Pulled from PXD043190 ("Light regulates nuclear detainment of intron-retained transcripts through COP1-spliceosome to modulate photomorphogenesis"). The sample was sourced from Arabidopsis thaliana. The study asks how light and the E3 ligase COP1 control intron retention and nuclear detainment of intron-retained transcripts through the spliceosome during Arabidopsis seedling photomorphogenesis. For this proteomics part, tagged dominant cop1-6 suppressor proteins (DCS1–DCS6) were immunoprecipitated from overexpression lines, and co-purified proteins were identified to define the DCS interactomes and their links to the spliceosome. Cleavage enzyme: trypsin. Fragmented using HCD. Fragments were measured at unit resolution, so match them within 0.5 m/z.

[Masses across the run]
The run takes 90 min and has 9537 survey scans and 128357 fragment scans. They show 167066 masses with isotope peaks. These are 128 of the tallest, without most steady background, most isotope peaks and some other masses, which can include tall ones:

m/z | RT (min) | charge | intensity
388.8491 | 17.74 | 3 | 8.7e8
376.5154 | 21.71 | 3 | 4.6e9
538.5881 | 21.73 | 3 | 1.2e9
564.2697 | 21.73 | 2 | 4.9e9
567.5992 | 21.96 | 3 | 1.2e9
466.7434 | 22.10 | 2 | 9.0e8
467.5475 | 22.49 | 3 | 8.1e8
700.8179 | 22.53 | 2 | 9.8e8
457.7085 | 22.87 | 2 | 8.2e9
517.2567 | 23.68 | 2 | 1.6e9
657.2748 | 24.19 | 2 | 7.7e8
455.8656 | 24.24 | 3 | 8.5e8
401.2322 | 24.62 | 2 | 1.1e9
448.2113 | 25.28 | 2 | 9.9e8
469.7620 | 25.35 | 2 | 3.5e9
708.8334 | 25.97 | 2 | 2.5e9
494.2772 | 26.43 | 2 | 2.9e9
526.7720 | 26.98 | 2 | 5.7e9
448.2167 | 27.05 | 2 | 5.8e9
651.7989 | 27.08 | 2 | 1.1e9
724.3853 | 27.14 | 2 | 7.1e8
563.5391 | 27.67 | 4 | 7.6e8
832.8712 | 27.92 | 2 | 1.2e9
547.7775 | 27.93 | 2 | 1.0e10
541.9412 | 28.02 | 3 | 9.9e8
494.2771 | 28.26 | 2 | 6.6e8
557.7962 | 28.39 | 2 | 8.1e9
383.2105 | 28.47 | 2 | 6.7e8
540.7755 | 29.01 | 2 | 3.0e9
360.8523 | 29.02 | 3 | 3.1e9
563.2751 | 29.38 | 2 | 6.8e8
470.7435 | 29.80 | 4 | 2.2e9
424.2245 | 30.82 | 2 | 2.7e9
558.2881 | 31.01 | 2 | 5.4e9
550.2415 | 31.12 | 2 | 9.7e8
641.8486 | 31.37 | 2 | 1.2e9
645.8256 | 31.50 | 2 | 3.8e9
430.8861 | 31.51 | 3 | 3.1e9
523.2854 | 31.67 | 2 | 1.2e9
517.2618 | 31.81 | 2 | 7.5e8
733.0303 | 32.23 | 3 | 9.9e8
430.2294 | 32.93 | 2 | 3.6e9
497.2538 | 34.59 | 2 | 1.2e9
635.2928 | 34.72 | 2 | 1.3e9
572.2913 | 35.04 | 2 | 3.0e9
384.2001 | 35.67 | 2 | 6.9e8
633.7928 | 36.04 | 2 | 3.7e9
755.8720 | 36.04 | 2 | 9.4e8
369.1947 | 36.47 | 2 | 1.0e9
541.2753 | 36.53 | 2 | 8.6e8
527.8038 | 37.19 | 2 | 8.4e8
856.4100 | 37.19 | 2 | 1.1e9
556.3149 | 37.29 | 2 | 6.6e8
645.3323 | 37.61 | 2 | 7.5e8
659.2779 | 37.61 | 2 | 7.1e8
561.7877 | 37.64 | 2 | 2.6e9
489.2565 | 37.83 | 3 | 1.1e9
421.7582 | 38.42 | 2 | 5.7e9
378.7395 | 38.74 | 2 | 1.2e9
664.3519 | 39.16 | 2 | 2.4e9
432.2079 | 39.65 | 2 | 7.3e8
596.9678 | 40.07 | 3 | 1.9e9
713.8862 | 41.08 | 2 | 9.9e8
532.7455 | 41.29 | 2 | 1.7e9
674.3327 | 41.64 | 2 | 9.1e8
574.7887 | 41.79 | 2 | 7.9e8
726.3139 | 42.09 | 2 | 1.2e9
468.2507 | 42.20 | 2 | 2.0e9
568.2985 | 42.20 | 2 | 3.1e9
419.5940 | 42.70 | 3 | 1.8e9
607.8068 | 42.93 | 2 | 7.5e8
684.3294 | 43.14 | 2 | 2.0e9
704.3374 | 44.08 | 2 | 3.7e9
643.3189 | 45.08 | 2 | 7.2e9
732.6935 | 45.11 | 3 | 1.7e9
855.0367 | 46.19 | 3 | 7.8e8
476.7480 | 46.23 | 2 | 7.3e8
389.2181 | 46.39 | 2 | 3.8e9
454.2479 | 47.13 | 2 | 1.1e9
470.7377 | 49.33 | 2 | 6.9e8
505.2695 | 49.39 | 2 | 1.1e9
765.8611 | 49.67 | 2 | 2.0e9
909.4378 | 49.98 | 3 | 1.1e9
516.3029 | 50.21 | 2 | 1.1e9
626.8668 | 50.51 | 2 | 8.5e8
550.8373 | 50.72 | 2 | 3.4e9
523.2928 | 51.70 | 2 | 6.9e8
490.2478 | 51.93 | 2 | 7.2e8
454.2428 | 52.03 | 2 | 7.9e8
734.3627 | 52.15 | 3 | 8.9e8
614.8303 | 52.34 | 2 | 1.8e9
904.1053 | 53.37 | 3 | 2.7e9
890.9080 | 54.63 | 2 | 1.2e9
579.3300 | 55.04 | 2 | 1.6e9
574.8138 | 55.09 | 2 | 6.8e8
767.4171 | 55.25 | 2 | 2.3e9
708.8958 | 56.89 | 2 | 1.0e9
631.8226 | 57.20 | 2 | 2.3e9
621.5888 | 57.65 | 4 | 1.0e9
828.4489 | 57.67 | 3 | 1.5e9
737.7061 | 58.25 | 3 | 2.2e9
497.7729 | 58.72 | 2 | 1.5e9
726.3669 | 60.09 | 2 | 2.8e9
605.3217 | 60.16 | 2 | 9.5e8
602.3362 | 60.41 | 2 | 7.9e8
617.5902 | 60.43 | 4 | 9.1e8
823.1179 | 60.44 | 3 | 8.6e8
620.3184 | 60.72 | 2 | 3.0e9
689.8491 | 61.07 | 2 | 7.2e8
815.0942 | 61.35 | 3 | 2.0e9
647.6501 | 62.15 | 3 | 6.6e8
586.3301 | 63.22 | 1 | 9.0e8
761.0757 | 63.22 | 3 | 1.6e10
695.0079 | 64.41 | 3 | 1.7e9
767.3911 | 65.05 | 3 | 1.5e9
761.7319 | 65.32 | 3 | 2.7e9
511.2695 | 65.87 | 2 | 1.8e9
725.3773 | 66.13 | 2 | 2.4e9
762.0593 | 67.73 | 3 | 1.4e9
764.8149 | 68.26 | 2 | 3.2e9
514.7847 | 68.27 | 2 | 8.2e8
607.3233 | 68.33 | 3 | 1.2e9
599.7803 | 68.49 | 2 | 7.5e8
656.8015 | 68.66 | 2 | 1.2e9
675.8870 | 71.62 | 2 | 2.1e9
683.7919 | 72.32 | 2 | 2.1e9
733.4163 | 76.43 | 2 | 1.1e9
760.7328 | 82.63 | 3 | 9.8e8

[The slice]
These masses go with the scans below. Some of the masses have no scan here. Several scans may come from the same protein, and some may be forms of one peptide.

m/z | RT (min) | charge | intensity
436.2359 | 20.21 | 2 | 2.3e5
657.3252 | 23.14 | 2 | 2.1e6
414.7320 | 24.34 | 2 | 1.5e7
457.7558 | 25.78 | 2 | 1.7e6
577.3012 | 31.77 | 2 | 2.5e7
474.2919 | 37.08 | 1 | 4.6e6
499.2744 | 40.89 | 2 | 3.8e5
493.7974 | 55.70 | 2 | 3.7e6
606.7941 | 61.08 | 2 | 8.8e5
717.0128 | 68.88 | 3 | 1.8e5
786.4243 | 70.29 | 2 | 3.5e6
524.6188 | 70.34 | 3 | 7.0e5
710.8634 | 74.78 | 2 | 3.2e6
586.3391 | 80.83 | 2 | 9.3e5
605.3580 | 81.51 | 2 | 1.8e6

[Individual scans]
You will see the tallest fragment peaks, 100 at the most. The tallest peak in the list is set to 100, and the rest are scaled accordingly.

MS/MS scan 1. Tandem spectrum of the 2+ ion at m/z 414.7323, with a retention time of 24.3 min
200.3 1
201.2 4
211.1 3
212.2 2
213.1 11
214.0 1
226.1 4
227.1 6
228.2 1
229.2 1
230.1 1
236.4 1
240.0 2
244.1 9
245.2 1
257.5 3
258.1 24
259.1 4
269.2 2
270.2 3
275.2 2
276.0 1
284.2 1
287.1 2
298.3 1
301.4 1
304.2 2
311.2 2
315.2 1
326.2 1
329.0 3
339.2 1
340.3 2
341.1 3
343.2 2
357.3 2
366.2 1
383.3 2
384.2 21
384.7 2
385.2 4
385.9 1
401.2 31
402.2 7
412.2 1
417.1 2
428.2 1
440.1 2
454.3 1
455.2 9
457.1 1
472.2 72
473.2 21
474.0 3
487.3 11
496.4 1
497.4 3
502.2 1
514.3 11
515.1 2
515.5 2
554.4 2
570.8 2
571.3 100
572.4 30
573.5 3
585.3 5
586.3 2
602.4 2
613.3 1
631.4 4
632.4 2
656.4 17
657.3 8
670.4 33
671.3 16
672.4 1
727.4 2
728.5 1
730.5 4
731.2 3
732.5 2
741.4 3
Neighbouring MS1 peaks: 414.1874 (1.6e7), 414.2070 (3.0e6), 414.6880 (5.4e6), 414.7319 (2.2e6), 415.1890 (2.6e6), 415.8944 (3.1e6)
Rank 1: SAVVAPER (prob. 99%)
From: Large ribosomal subunit protein uL15c (RPL15, P25873)
Labelled peaks: 258.1 (b3), 287.1 (y2-NH3), 304.2 (y2), 384.2 (y3-NH3), 401.2 (y3), 402.2 (y3 13C), 455.2 (y4-NH3), 472.2 (y4), 473.2 (y4 13C), 571.3 (y5), 572.4 (y5 13C), 670.4 (y6), 671.3 (y6 13C), 741.4 (y7)

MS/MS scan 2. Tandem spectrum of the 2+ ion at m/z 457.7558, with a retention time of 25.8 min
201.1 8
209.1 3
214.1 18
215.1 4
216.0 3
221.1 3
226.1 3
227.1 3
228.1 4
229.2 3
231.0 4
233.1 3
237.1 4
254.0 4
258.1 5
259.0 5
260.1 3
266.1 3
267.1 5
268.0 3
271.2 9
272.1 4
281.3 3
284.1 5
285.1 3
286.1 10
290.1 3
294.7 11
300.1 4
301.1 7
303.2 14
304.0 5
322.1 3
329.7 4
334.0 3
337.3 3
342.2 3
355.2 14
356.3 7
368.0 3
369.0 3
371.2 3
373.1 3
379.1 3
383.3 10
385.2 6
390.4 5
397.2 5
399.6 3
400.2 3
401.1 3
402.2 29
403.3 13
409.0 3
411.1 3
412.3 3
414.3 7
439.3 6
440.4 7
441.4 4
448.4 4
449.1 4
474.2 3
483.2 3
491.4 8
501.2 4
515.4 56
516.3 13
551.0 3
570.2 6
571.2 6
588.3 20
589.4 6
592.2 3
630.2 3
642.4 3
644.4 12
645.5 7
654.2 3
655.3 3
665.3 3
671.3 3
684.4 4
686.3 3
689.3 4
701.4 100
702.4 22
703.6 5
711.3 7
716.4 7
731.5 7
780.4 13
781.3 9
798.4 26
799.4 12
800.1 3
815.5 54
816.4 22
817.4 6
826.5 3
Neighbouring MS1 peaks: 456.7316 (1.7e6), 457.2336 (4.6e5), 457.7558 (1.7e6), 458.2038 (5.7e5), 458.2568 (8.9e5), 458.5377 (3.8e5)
Rank 1: VNGEIVQR (prob. 99%)
From: Multiple organellar RNA editing factor 2, chloroplastic (MORF2, O22793) (or a close relative)
Labelled peaks: 214.1 (b2), 271.2 (b3), 286.1 (y2-NH3), 303.2 (y2), 383.3 (b4-NH3), 400.2 (b4), 402.2 (y3), 515.4 (y4), 516.3 (y4 13C), 644.4 (y5), 684.4 (y6-NH3), 701.4 (y6), 702.4 (y6 13C), 798.4 (y7-NH3), 799.4 (y7-NH3 13C), 815.5 (y7), 816.4 (y7 13C)

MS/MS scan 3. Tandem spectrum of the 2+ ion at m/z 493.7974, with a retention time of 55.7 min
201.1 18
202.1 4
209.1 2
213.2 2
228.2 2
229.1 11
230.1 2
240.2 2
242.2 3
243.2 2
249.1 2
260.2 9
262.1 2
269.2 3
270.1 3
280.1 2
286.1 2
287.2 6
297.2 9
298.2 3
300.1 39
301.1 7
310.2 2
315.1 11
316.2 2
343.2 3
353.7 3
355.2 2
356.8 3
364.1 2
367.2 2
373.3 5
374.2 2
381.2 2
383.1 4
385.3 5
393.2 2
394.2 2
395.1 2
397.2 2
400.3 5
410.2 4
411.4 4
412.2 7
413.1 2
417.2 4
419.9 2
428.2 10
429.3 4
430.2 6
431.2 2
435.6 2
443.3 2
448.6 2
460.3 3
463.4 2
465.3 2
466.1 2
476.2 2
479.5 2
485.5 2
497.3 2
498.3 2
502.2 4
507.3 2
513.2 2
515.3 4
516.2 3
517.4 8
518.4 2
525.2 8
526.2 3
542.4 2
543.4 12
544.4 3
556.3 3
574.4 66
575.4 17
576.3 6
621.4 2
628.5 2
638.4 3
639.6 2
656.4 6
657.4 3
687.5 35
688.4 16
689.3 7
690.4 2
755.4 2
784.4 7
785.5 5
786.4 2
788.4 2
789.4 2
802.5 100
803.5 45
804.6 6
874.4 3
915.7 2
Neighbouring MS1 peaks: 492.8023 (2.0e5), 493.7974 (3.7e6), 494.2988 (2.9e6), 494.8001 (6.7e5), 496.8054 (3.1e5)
Rank 1: ALDIGGSLIK (prob. 99%)
From: Pantothenate kinase 2 (PANK2, Q8L5Y9)
Labelled peaks: 242.2 (y2-H2O), 260.2 (y2), 300.1 (b3), 373.3 (y3), 385.3 (a4), 443.3 (y4-NH3), 460.3 (y4), 517.4 (y5), 518.4 (y5 13C), 574.4 (y6), 575.4 (y6 13C), 687.5 (y7), 688.4 (y7 13C), 802.5 (y8), 803.5 (y8 13C)

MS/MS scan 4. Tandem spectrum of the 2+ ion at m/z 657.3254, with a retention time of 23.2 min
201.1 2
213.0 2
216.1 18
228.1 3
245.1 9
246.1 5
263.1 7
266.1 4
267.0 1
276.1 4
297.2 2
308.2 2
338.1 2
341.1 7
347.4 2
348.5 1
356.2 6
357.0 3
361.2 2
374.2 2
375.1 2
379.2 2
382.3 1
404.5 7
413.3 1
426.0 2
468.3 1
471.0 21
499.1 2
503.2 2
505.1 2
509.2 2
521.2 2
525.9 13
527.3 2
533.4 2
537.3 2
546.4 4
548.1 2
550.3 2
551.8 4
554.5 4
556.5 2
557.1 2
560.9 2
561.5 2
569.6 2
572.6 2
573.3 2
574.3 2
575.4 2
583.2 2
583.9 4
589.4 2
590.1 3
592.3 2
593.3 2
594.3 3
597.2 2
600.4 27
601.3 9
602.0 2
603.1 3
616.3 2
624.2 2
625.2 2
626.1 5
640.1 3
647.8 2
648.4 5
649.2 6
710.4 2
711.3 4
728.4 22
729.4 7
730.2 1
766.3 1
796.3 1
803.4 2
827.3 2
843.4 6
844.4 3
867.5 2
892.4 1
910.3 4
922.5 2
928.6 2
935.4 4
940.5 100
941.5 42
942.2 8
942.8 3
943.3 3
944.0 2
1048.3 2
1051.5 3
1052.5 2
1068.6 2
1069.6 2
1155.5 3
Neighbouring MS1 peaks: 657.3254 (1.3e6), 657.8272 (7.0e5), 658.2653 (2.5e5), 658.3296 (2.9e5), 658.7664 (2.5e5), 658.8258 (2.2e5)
Rank 1: SASQPDQPVQTR (prob. 99%)
From: Protein kinase domain-containing protein (At3g24190, A0A384KHA5)
Labelled peaks: 228.1 (b3-H2O), 246.1 (b3), 276.1 (y2), 356.2 (b4-H2O), 471.0 (y8(2+)), 503.2 (y4), 525.9 (y9-H2O(2+)), 583.2 (y5-NH3), 600.4 (y5), 601.3 (y5 13C), 648.4 (parent-H2O(2+)), 710.4 (y6-H2O), 711.3 (y6-NH3), 728.4 (y6), 729.4 (y6 13C), 843.4 (y7), 844.4 (y7 13C), 910.3 (b9), 940.5 (y8), 941.5 (y8 13C), 1051.5 (y9-NH3), 1052.5 (y9-NH3 13C), 1155.5 (y10)

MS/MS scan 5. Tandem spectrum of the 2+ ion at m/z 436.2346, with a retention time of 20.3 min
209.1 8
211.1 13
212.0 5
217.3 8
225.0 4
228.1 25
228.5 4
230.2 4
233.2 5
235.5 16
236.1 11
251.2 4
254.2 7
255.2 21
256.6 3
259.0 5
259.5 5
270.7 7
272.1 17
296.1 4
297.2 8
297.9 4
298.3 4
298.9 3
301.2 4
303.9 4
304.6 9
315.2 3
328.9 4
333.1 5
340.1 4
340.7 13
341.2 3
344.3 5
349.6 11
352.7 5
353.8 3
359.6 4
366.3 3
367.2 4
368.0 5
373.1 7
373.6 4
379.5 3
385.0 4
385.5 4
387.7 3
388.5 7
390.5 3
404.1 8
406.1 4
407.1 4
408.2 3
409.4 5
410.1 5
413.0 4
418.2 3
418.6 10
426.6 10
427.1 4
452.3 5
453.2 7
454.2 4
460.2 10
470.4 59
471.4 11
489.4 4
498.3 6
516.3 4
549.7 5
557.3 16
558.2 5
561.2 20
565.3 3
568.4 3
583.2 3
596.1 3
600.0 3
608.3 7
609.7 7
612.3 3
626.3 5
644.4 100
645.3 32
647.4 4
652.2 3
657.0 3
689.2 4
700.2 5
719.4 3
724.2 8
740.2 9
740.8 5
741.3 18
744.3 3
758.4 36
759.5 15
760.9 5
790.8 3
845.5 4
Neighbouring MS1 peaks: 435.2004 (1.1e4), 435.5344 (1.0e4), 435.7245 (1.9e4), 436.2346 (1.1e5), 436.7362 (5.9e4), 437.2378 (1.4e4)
Rank 1: LNSSPTPR (prob. 99%)
From: Protein DEFECTIVE IN MERISTEM SILENCING 3 (DMS3, Q94A79)
Labelled peaks: 211.1 (b2-NH3), 228.1 (b2), 254.2 (y2-H2O), 255.2 (y2-NH3), 272.1 (y2), 297.2 (b3-H2O), 315.2 (b3), 453.2 (y4-NH3), 470.4 (y4), 471.4 (y4 13C), 557.3 (y5), 558.2 (y5 13C), 583.2 (b6-NH3), 626.3 (y6-H2O), 644.4 (y6), 645.3 (y6 13C), 741.3 (y7-NH3), 758.4 (y7), 759.5 (y7 13C)

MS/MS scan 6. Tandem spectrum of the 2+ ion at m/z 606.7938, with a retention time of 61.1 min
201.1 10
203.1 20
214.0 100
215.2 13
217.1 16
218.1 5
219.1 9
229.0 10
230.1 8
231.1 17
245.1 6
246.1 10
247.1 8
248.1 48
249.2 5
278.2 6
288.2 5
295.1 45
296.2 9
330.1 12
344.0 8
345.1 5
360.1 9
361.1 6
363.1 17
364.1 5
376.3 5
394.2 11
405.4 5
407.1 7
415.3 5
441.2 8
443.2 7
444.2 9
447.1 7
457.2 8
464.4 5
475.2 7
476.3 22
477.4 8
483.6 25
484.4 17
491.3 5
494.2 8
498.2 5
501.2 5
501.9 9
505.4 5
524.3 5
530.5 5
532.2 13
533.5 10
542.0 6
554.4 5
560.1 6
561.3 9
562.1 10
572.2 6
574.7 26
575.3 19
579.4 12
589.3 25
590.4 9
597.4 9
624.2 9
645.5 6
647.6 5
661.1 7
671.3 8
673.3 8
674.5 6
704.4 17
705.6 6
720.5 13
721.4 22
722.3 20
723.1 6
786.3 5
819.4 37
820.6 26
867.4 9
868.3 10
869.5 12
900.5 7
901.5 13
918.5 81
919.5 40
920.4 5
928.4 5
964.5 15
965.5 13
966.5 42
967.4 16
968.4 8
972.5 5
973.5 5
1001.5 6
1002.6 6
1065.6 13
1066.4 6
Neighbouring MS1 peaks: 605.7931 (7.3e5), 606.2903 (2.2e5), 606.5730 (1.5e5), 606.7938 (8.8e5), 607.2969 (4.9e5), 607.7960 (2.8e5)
Rank 1: FM[Oxidation]VDDILDTK (prob. 99%)
From: Protein-lysine N-methyltransferase AT9943_LOCUS4789 (AT9943_LOCUS4789, A0A7G2E4J1)
Labelled peaks: 231.1 (y2-NH3), 248.1 (y2), 295.1 (b2), 363.1 (y3), 364.1 (y3 13C), 376.3 (b3-H2O), 394.2 (b3), 476.3 (y4), 477.4 (y4 13C), 491.3 (b4-H2O), 533.5 (y9(2+)), 589.3 (y5), 590.4 (y5 13C), 624.2 (b5), 704.4 (y6), 705.6 (y6 13C), 819.4 (y7), 900.5 (y8-H2O), 901.5 (y8-NH3), 918.5 (y8), 919.5 (y8 13C), 1065.6 (y9)

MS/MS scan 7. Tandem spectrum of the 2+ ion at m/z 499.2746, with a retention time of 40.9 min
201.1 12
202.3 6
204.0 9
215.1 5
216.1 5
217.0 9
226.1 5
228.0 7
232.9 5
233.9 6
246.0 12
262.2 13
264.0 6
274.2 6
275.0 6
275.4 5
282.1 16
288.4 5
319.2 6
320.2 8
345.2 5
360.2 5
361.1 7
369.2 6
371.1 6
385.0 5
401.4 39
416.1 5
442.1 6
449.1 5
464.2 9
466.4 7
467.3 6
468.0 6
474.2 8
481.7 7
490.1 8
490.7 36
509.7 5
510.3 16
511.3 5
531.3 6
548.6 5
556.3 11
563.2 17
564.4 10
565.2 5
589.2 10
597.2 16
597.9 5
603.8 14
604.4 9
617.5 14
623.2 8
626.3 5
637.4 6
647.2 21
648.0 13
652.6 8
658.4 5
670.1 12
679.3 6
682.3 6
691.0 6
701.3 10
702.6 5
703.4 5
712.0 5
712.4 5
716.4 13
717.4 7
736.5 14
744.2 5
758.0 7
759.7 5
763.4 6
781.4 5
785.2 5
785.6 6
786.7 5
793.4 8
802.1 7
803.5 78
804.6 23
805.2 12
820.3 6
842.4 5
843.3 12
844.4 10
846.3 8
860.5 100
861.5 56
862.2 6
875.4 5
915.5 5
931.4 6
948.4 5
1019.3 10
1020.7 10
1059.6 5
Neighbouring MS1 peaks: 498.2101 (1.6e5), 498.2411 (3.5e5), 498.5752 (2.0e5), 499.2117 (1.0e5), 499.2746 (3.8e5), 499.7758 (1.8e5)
Rank 1: HGSVTDLLR (prob. 99%)
From: Probable disease resistance RPP8-like protein 2 (RPP8L2, P0C8S1)
Labelled peaks: 282.1 (b3), 288.4 (y2), 401.4 (y3), 464.2 (b5-H2O), 490.7 (parent-H2O(2+)), 597.2 (b6), 617.5 (y5), 716.4 (y6), 717.4 (y6 13C), 803.5 (y7), 804.6 (y7 13C), 842.4 (y8-H2O), 860.5 (y8), 861.5 (y8 13C)

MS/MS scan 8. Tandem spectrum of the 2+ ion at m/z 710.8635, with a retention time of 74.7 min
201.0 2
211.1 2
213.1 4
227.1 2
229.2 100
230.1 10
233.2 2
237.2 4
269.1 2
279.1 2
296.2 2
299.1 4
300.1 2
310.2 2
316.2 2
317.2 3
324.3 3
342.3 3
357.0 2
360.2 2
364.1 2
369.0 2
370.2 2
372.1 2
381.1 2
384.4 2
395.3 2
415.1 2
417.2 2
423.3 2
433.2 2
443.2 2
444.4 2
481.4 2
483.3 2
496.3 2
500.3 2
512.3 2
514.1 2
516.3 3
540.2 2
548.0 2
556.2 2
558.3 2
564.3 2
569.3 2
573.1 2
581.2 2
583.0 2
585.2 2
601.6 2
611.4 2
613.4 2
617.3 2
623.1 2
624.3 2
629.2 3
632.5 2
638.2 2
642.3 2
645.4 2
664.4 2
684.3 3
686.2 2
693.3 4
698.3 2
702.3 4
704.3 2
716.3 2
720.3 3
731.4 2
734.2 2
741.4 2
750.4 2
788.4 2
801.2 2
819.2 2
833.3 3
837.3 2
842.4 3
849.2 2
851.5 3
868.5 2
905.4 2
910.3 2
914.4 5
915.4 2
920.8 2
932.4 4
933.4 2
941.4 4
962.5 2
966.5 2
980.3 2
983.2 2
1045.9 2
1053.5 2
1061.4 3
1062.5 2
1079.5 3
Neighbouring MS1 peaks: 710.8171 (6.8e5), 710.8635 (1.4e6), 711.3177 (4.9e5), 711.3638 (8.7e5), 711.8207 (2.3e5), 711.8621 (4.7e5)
Rank 1: LVETGESSEFLPL (prob. 98%)
From: Protein kinase domain-containing protein (At3g24190, A0A384KHA5)
Labelled peaks: 211.1 (y2-H2O), 213.1 (b2), 229.2 (y2), 629.2 (b6), 914.4 (b9-H2O), 915.4 (b9-H2O 13C), 932.4 (b9), 933.4 (b9 13C)

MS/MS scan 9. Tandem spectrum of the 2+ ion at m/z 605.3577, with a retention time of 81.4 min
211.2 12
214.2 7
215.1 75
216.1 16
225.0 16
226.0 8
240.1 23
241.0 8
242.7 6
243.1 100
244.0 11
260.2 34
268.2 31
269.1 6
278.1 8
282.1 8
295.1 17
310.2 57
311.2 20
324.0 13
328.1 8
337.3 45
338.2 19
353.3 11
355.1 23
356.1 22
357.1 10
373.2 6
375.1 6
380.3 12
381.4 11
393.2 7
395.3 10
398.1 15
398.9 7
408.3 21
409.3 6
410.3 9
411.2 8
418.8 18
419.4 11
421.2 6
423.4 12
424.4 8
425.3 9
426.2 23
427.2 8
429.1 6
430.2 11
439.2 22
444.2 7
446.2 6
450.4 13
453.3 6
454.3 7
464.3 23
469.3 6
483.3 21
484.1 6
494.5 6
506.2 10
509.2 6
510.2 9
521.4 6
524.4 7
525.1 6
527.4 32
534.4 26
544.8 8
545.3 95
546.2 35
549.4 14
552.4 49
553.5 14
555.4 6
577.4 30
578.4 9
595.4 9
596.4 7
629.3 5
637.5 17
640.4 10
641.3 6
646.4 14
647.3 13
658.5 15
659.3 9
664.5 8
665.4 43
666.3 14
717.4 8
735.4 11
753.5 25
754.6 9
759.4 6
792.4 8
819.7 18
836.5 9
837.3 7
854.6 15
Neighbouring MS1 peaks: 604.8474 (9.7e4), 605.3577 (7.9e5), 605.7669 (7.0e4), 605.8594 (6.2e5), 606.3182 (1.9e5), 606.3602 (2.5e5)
Rank 1: ELLPVLPGISAT (prob. 99%)
From: Protein kinase domain-containing protein (At3g24190, A0A384KHA5)
Labelled peaks: 215.1 (a2), 243.1 (b2), 278.1 (y3), 328.1 (a3), 356.1 (b3), 373.2 (y4-H2O), 425.3 (a4), 430.2 (y5-H2O), 453.3 (b4), 524.4 (a5), 534.4 (b5-H2O), 545.3 (y6), 546.2 (y6 13C), 552.4 (b5), 553.5 (b5 13C), 640.4 (y7-H2O), 641.3 (y7-H2O 13C), 658.5 (y7), 665.4 (b6), 666.3 (b6 13C), 836.5 (y9-H2O), 854.6 (y9)

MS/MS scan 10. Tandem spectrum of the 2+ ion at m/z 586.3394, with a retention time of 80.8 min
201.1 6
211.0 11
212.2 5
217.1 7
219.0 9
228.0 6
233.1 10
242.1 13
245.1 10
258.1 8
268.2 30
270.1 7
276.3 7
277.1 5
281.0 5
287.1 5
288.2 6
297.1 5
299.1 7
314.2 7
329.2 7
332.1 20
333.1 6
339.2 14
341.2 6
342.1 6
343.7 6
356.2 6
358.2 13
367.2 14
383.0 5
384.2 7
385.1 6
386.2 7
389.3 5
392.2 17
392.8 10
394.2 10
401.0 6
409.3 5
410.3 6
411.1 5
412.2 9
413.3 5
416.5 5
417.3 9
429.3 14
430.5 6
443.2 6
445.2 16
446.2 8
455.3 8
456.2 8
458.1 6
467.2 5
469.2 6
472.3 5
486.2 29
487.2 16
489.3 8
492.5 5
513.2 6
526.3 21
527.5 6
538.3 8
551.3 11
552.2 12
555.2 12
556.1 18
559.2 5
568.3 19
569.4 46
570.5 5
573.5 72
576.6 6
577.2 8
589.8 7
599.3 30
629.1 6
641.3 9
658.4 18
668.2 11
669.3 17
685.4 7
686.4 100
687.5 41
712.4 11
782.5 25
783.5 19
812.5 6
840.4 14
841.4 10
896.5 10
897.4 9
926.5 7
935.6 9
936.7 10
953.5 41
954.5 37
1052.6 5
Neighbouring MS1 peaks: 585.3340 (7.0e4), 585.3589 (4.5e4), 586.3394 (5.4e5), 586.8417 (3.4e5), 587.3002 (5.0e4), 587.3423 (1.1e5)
Rank 1: SPFIQIPLGVT (prob. 99%)
From: Magnesium-chelatase subunit ChlD, chloroplastic (CHLD, Q9SJE1)
Labelled peaks: 201.1 (y2-H2O), 219.0 (y2), 276.3 (y3), 314.2 (b3-H2O), 332.1 (b3), 389.3 (y4), 417.3 (a4), 445.2 (b4), 486.2 (y5), 577.2 (parent-H2O(2+)), 599.3 (y6), 658.4 (a6), 669.3 (b6-NH3), 686.4 (b6), 687.5 (b6 13C), 840.4 (y8), 896.5 (b8), 935.6 (b9-H2O), 953.5 (b9), 1052.6 (b10)

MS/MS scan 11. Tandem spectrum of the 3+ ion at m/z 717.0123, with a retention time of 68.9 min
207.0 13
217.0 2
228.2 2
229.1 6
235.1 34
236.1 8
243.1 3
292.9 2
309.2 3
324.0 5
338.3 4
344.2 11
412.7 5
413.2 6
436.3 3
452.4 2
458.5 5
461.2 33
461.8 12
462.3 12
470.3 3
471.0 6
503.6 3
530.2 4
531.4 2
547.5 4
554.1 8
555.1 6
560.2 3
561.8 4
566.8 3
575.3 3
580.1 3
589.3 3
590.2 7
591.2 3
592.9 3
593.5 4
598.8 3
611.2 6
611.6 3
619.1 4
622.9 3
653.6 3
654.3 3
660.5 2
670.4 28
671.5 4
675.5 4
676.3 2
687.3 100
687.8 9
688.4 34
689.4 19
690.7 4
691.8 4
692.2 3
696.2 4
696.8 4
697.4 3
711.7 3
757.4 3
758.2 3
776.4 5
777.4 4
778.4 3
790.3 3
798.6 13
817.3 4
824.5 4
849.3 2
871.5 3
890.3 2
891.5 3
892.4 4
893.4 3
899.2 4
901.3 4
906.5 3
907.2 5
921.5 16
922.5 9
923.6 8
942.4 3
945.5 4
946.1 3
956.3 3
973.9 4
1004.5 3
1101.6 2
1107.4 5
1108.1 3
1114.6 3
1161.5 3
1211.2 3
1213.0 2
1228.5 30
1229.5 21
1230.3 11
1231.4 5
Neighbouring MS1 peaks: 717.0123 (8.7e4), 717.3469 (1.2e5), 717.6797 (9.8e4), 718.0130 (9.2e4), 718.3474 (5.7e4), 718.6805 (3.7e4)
Rank 1: [Gln->pyro-Glu]-QLLDTGFFHADPHPGNMIR (prob. 99%)
From: Protein kinase domain-containing protein (At3g24190, A0A384KHA5)
Labelled peaks: 207.0 (b2-H2O), 338.3 (b3), 344.2 (y6(2+)), 461.2 (y8(2+)), 590.2 (y5), 591.2 (y5 13C), 611.2 (b6), 670.4 (y6-NH3), 671.5 (y6-NH3 13C), 687.3 (y6), 798.6 (y14(2+)), 921.5 (y8), 922.5 (y8 13C), 1107.4 (y10), 1228.5 (b11), 1229.5 (b11 13C)

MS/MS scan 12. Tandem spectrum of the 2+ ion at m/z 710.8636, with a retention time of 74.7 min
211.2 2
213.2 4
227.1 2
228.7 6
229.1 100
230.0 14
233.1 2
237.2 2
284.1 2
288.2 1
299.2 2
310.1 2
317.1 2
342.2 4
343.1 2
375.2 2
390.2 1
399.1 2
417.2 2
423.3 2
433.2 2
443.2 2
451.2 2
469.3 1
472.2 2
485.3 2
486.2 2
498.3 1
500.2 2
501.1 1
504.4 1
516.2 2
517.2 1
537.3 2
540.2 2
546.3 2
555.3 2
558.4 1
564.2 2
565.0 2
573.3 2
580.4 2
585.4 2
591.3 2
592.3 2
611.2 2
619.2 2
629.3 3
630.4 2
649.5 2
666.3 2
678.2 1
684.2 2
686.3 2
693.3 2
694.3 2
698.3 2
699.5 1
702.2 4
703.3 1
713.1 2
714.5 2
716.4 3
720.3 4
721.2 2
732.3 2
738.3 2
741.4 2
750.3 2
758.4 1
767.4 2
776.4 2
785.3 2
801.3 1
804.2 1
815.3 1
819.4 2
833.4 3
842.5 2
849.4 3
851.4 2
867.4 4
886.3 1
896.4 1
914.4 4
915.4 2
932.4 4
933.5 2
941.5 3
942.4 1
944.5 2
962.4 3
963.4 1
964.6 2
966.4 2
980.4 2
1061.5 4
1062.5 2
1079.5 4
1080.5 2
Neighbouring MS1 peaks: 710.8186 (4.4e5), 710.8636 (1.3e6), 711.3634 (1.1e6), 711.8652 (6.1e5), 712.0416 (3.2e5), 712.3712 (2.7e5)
Same precursor as scan 8 and at about the same time. The peaks in common include that scan's b2, b6, b9 and y2.
Rank 1: LVETGESSEFLPL (prob. 99%)
From: Protein kinase domain-containing protein (At3g24190, A0A384KHA5)
Labelled peaks: 213.2 (b2), 229.1 (y2), 629.3 (b6), 630.4 (b6 13C), 698.3 (b7-H2O), 716.4 (b7), 785.3 (b8-H2O), 914.4 (b9-H2O), 915.4 (b9-H2O 13C), 932.4 (b9), 933.5 (b9 13C)

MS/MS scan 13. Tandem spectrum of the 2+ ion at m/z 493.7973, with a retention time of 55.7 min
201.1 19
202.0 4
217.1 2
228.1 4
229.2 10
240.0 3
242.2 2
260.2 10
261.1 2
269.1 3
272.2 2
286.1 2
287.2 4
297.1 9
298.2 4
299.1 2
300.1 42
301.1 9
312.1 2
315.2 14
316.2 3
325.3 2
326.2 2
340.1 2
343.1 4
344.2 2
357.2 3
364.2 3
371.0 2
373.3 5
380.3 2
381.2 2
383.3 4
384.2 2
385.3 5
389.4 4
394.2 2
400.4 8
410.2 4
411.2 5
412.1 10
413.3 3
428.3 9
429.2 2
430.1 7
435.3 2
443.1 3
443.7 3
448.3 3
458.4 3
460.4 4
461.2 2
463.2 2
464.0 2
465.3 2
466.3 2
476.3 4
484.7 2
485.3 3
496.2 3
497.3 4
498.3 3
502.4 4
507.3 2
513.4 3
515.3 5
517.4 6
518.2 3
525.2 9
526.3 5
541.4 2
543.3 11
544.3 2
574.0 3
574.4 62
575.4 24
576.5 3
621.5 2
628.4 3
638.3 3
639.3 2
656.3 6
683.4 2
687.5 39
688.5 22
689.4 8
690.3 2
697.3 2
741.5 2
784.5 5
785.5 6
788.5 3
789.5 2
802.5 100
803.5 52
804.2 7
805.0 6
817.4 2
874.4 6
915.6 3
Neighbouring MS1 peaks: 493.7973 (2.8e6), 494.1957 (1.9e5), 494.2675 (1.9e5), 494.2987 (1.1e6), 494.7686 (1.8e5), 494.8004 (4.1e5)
Same precursor as scan 3 and at about the same time. The peaks in common include scan 3's b3, y2, y3, y4, y5, y6, y7 and y8.
Rank 1: ALDIGGSLIK (prob. 99%)
From: Pantothenate kinase 2 (PANK2, Q8L5Y9)
Labelled peaks: 242.2 (y2-H2O), 260.2 (y2), 272.2 (a3), 300.1 (b3), 373.3 (y3), 385.3 (a4), 460.4 (y4), 517.4 (y5), 574.4 (y6), 575.4 (y6 13C), 687.5 (y7), 688.5 (y7 13C), 784.5 (y8-H2O), 785.5 (y8-NH3), 802.5 (y8), 803.5 (y8 13C), 915.6 (y9)

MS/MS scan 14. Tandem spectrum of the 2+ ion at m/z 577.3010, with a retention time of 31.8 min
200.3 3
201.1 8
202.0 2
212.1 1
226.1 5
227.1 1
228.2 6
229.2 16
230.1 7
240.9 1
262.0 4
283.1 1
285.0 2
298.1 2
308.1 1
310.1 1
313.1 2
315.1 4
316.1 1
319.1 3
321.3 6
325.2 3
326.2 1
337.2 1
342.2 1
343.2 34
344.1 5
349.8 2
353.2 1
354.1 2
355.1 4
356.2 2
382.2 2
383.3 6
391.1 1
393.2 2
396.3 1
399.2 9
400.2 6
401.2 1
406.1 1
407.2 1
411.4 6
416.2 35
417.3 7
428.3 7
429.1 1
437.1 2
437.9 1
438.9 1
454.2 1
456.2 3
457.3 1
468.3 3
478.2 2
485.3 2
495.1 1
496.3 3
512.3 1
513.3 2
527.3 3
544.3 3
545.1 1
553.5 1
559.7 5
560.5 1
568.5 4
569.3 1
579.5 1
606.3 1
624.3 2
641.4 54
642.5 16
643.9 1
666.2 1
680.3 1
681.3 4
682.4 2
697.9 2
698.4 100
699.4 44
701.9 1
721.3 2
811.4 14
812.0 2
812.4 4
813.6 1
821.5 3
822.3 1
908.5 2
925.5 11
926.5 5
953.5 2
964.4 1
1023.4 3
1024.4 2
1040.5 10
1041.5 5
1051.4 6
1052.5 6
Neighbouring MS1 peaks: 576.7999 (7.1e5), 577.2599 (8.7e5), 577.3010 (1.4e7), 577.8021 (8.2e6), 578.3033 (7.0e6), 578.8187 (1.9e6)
Rank 1: LDNLGPQPGSR (prob. 99%)
From: Large ribosomal subunit protein uL15c (RPL15, P25873)
Labelled peaks: 201.1 (a2), 229.2 (b2), 262.0 (y2), 315.1 (a3), 319.1 (y3), 321.3 (y6(2+)), 325.2 (b3-H2O), 343.2 (b3), 349.8 (y7(2+)), 399.2 (y4-NH3), 416.2 (y4), 417.3 (y4 13C), 428.3 (a4), 456.2 (b4), 485.3 (a5), 496.3 (b5-NH3), 513.3 (b5), 527.3 (y5-NH3), 544.3 (y5), 545.1 (y5 13C), 641.4 (y6), 642.5 (y6 13C), 681.3 (y7-NH3), 682.4 (y7-NH3 13C), 698.4 (y7), 699.4 (y7 13C), 721.3 (b7-NH3), 811.4 (y8), 908.5 (y9-NH3), 925.5 (y9), 926.5 (y9 13C), 1023.4 (y10-NH3), 1024.4 (y10-NH3 13C), 1040.5 (y10), 1041.5 (y10 13C)

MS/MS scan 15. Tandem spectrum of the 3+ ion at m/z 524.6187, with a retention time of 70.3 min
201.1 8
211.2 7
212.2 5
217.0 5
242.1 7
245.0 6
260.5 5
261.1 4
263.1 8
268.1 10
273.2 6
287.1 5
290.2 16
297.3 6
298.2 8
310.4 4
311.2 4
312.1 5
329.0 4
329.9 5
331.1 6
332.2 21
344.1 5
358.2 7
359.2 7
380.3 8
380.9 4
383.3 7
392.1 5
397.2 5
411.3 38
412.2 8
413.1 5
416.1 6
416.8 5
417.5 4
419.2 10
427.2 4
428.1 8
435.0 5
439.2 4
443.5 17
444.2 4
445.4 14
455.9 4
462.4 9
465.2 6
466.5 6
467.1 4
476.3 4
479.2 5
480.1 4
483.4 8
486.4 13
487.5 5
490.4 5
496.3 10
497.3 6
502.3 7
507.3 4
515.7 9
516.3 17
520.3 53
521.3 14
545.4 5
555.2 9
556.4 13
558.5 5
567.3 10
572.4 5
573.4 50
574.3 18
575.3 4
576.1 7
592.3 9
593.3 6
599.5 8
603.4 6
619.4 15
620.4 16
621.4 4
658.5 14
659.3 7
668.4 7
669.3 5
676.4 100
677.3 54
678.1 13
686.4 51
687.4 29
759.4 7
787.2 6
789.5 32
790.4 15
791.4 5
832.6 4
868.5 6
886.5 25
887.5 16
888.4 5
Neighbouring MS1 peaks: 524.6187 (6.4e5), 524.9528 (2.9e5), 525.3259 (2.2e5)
Compared with scan 10, this peptide measures about 400.17 Da heavier. Recurring here: that scan's b3, b4 and b6. Shifted by that mass: scan 10's y2 to 619.4 (y5 here), y3 to 676.4 (y6 here), y4 to 789.5 (y7 here), y5 to 886.5 (y8 here).
Rank 1: SPFIQIPLGVTEDR (prob. 99%)
From: Magnesium-chelatase subunit ChlD, chloroplastic (CHLD, Q9SJE1)
Labelled peaks: 290.2 (y2), 332.2 (b3), 419.2 (y3), 445.4 (b4), 520.3 (y4), 521.3 (y4 13C), 555.2 (b5-H2O or y10-H2O(2+)), 573.4 (b5), 574.3 (b5 13C), 619.4 (y5), 658.5 (a6), 668.4 (b6-H2O), 676.4 (y6), 677.3 (y6 13C), 686.4 (b6), 687.4 (b6 13C), 789.5 (y7), 790.4 (y7 13C), 886.5 (y8), 887.5 (y8 13C)

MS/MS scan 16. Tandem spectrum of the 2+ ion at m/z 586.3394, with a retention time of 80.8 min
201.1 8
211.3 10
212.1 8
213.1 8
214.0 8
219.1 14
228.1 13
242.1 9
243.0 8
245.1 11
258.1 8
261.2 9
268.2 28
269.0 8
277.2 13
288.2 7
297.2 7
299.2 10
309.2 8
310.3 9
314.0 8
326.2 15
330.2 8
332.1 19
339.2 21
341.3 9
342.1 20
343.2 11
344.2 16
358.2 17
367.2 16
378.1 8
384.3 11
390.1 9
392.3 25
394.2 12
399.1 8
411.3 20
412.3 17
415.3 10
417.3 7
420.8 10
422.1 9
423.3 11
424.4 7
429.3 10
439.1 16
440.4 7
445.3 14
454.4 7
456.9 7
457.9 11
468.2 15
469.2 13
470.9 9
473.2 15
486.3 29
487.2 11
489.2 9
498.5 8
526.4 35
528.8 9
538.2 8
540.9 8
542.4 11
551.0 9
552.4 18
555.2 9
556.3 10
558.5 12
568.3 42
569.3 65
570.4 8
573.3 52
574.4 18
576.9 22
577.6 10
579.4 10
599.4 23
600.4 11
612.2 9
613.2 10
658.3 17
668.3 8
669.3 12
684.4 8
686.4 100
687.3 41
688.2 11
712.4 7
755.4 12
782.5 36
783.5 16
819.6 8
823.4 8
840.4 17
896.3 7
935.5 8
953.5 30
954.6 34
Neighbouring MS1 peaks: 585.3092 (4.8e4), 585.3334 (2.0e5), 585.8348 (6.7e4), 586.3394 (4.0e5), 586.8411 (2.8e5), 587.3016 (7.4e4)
The same precursor as scan 10 and at about the same time. The peaks in common include that scan's b4, b6, b9, y2, y5 and y6.
Rank 1: SPFIQIPLGVT (prob. 99%)
From: Magnesium-chelatase subunit ChlD, chloroplastic (CHLD, Q9SJE1)
Labelled peaks: 201.1 (y2-H2O), 219.1 (y2), 258.1 (y3-H2O), 314.0 (b3-H2O), 417.3 (a4), 445.3 (b4), 486.3 (y5), 487.2 (y5 13C), 555.2 (b5-H2O), 556.3 (b5-NH3), 573.3 (b5), 574.4 (b5 13C), 577.6 (parent-H2O(2+)), 599.4 (y6), 600.4 (y6 13C), 668.3 (b6-H2O), 669.3 (b6-NH3), 686.4 (b6), 687.3 (b6 13C), 823.4 (y8-NH3), 935.5 (b9-H2O), 953.5 (b9)

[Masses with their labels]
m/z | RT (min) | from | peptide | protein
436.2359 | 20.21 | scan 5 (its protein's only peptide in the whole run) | LNSSPTPR | DMS3 (rests on one peptide)
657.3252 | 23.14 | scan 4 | SASQPDQPVQTR | Protein kinase domain-containing protein (A0A384KHA5)
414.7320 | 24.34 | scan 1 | SAVVAPER | RPL15
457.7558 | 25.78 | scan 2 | VNGEIVQR | MORF2 (or a close relative)
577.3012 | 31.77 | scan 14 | LDNLGPQPGSR | RPL15
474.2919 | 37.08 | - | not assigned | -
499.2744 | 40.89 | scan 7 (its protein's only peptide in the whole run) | HGSVTDLLR | RPP8L2 (rests on one peptide)
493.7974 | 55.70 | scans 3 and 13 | ALDIGGSLIK | PANK2
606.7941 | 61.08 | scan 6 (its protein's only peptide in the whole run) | FM[Oxidation]VDDILDTK | Protein-lysine N-methyltransferase AT9943_LOCUS4789 (A0A7G2E4J1) (rests on one peptide)
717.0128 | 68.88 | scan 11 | [Gln->pyro-Glu]-QLLDTGFFHADPHPGNMIR | Protein kinase domain-containing protein (A0A384KHA5)
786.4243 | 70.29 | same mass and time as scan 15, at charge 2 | SPFIQIPLGVTEDR | CHLD
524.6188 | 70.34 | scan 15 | SPFIQIPLGVTEDR | CHLD
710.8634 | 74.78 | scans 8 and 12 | LVETGESSEFLPL | Protein kinase domain-containing protein (A0A384KHA5)
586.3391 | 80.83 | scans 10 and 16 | SPFIQIPLGVT | CHLD
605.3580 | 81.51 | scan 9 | ELLPVLPGISAT | Protein kinase domain-containing protein (A0A384KHA5)

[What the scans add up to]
- Scans 1 and 14: 2 peptides of Large ribosomal subunit protein uL15c (RPL15, P25873). These scans cover residues 73-80 and 83-93 of its 277 residues.
- Scans 4, 8, 9, 11 and 12: 4 peptides of Protein kinase domain-containing protein (At3g24190, A0A384KHA5). These scans cover residues 127-139, 409-427, 639-650 and 759-770 of its 793 residues.
- Scans 10, 15 and 16: 2 peptides of Magnesium-chelatase subunit ChlD, chloroplastic (CHLD, Q9SJE1). These scans cover residues 175-188 of its 760 residues.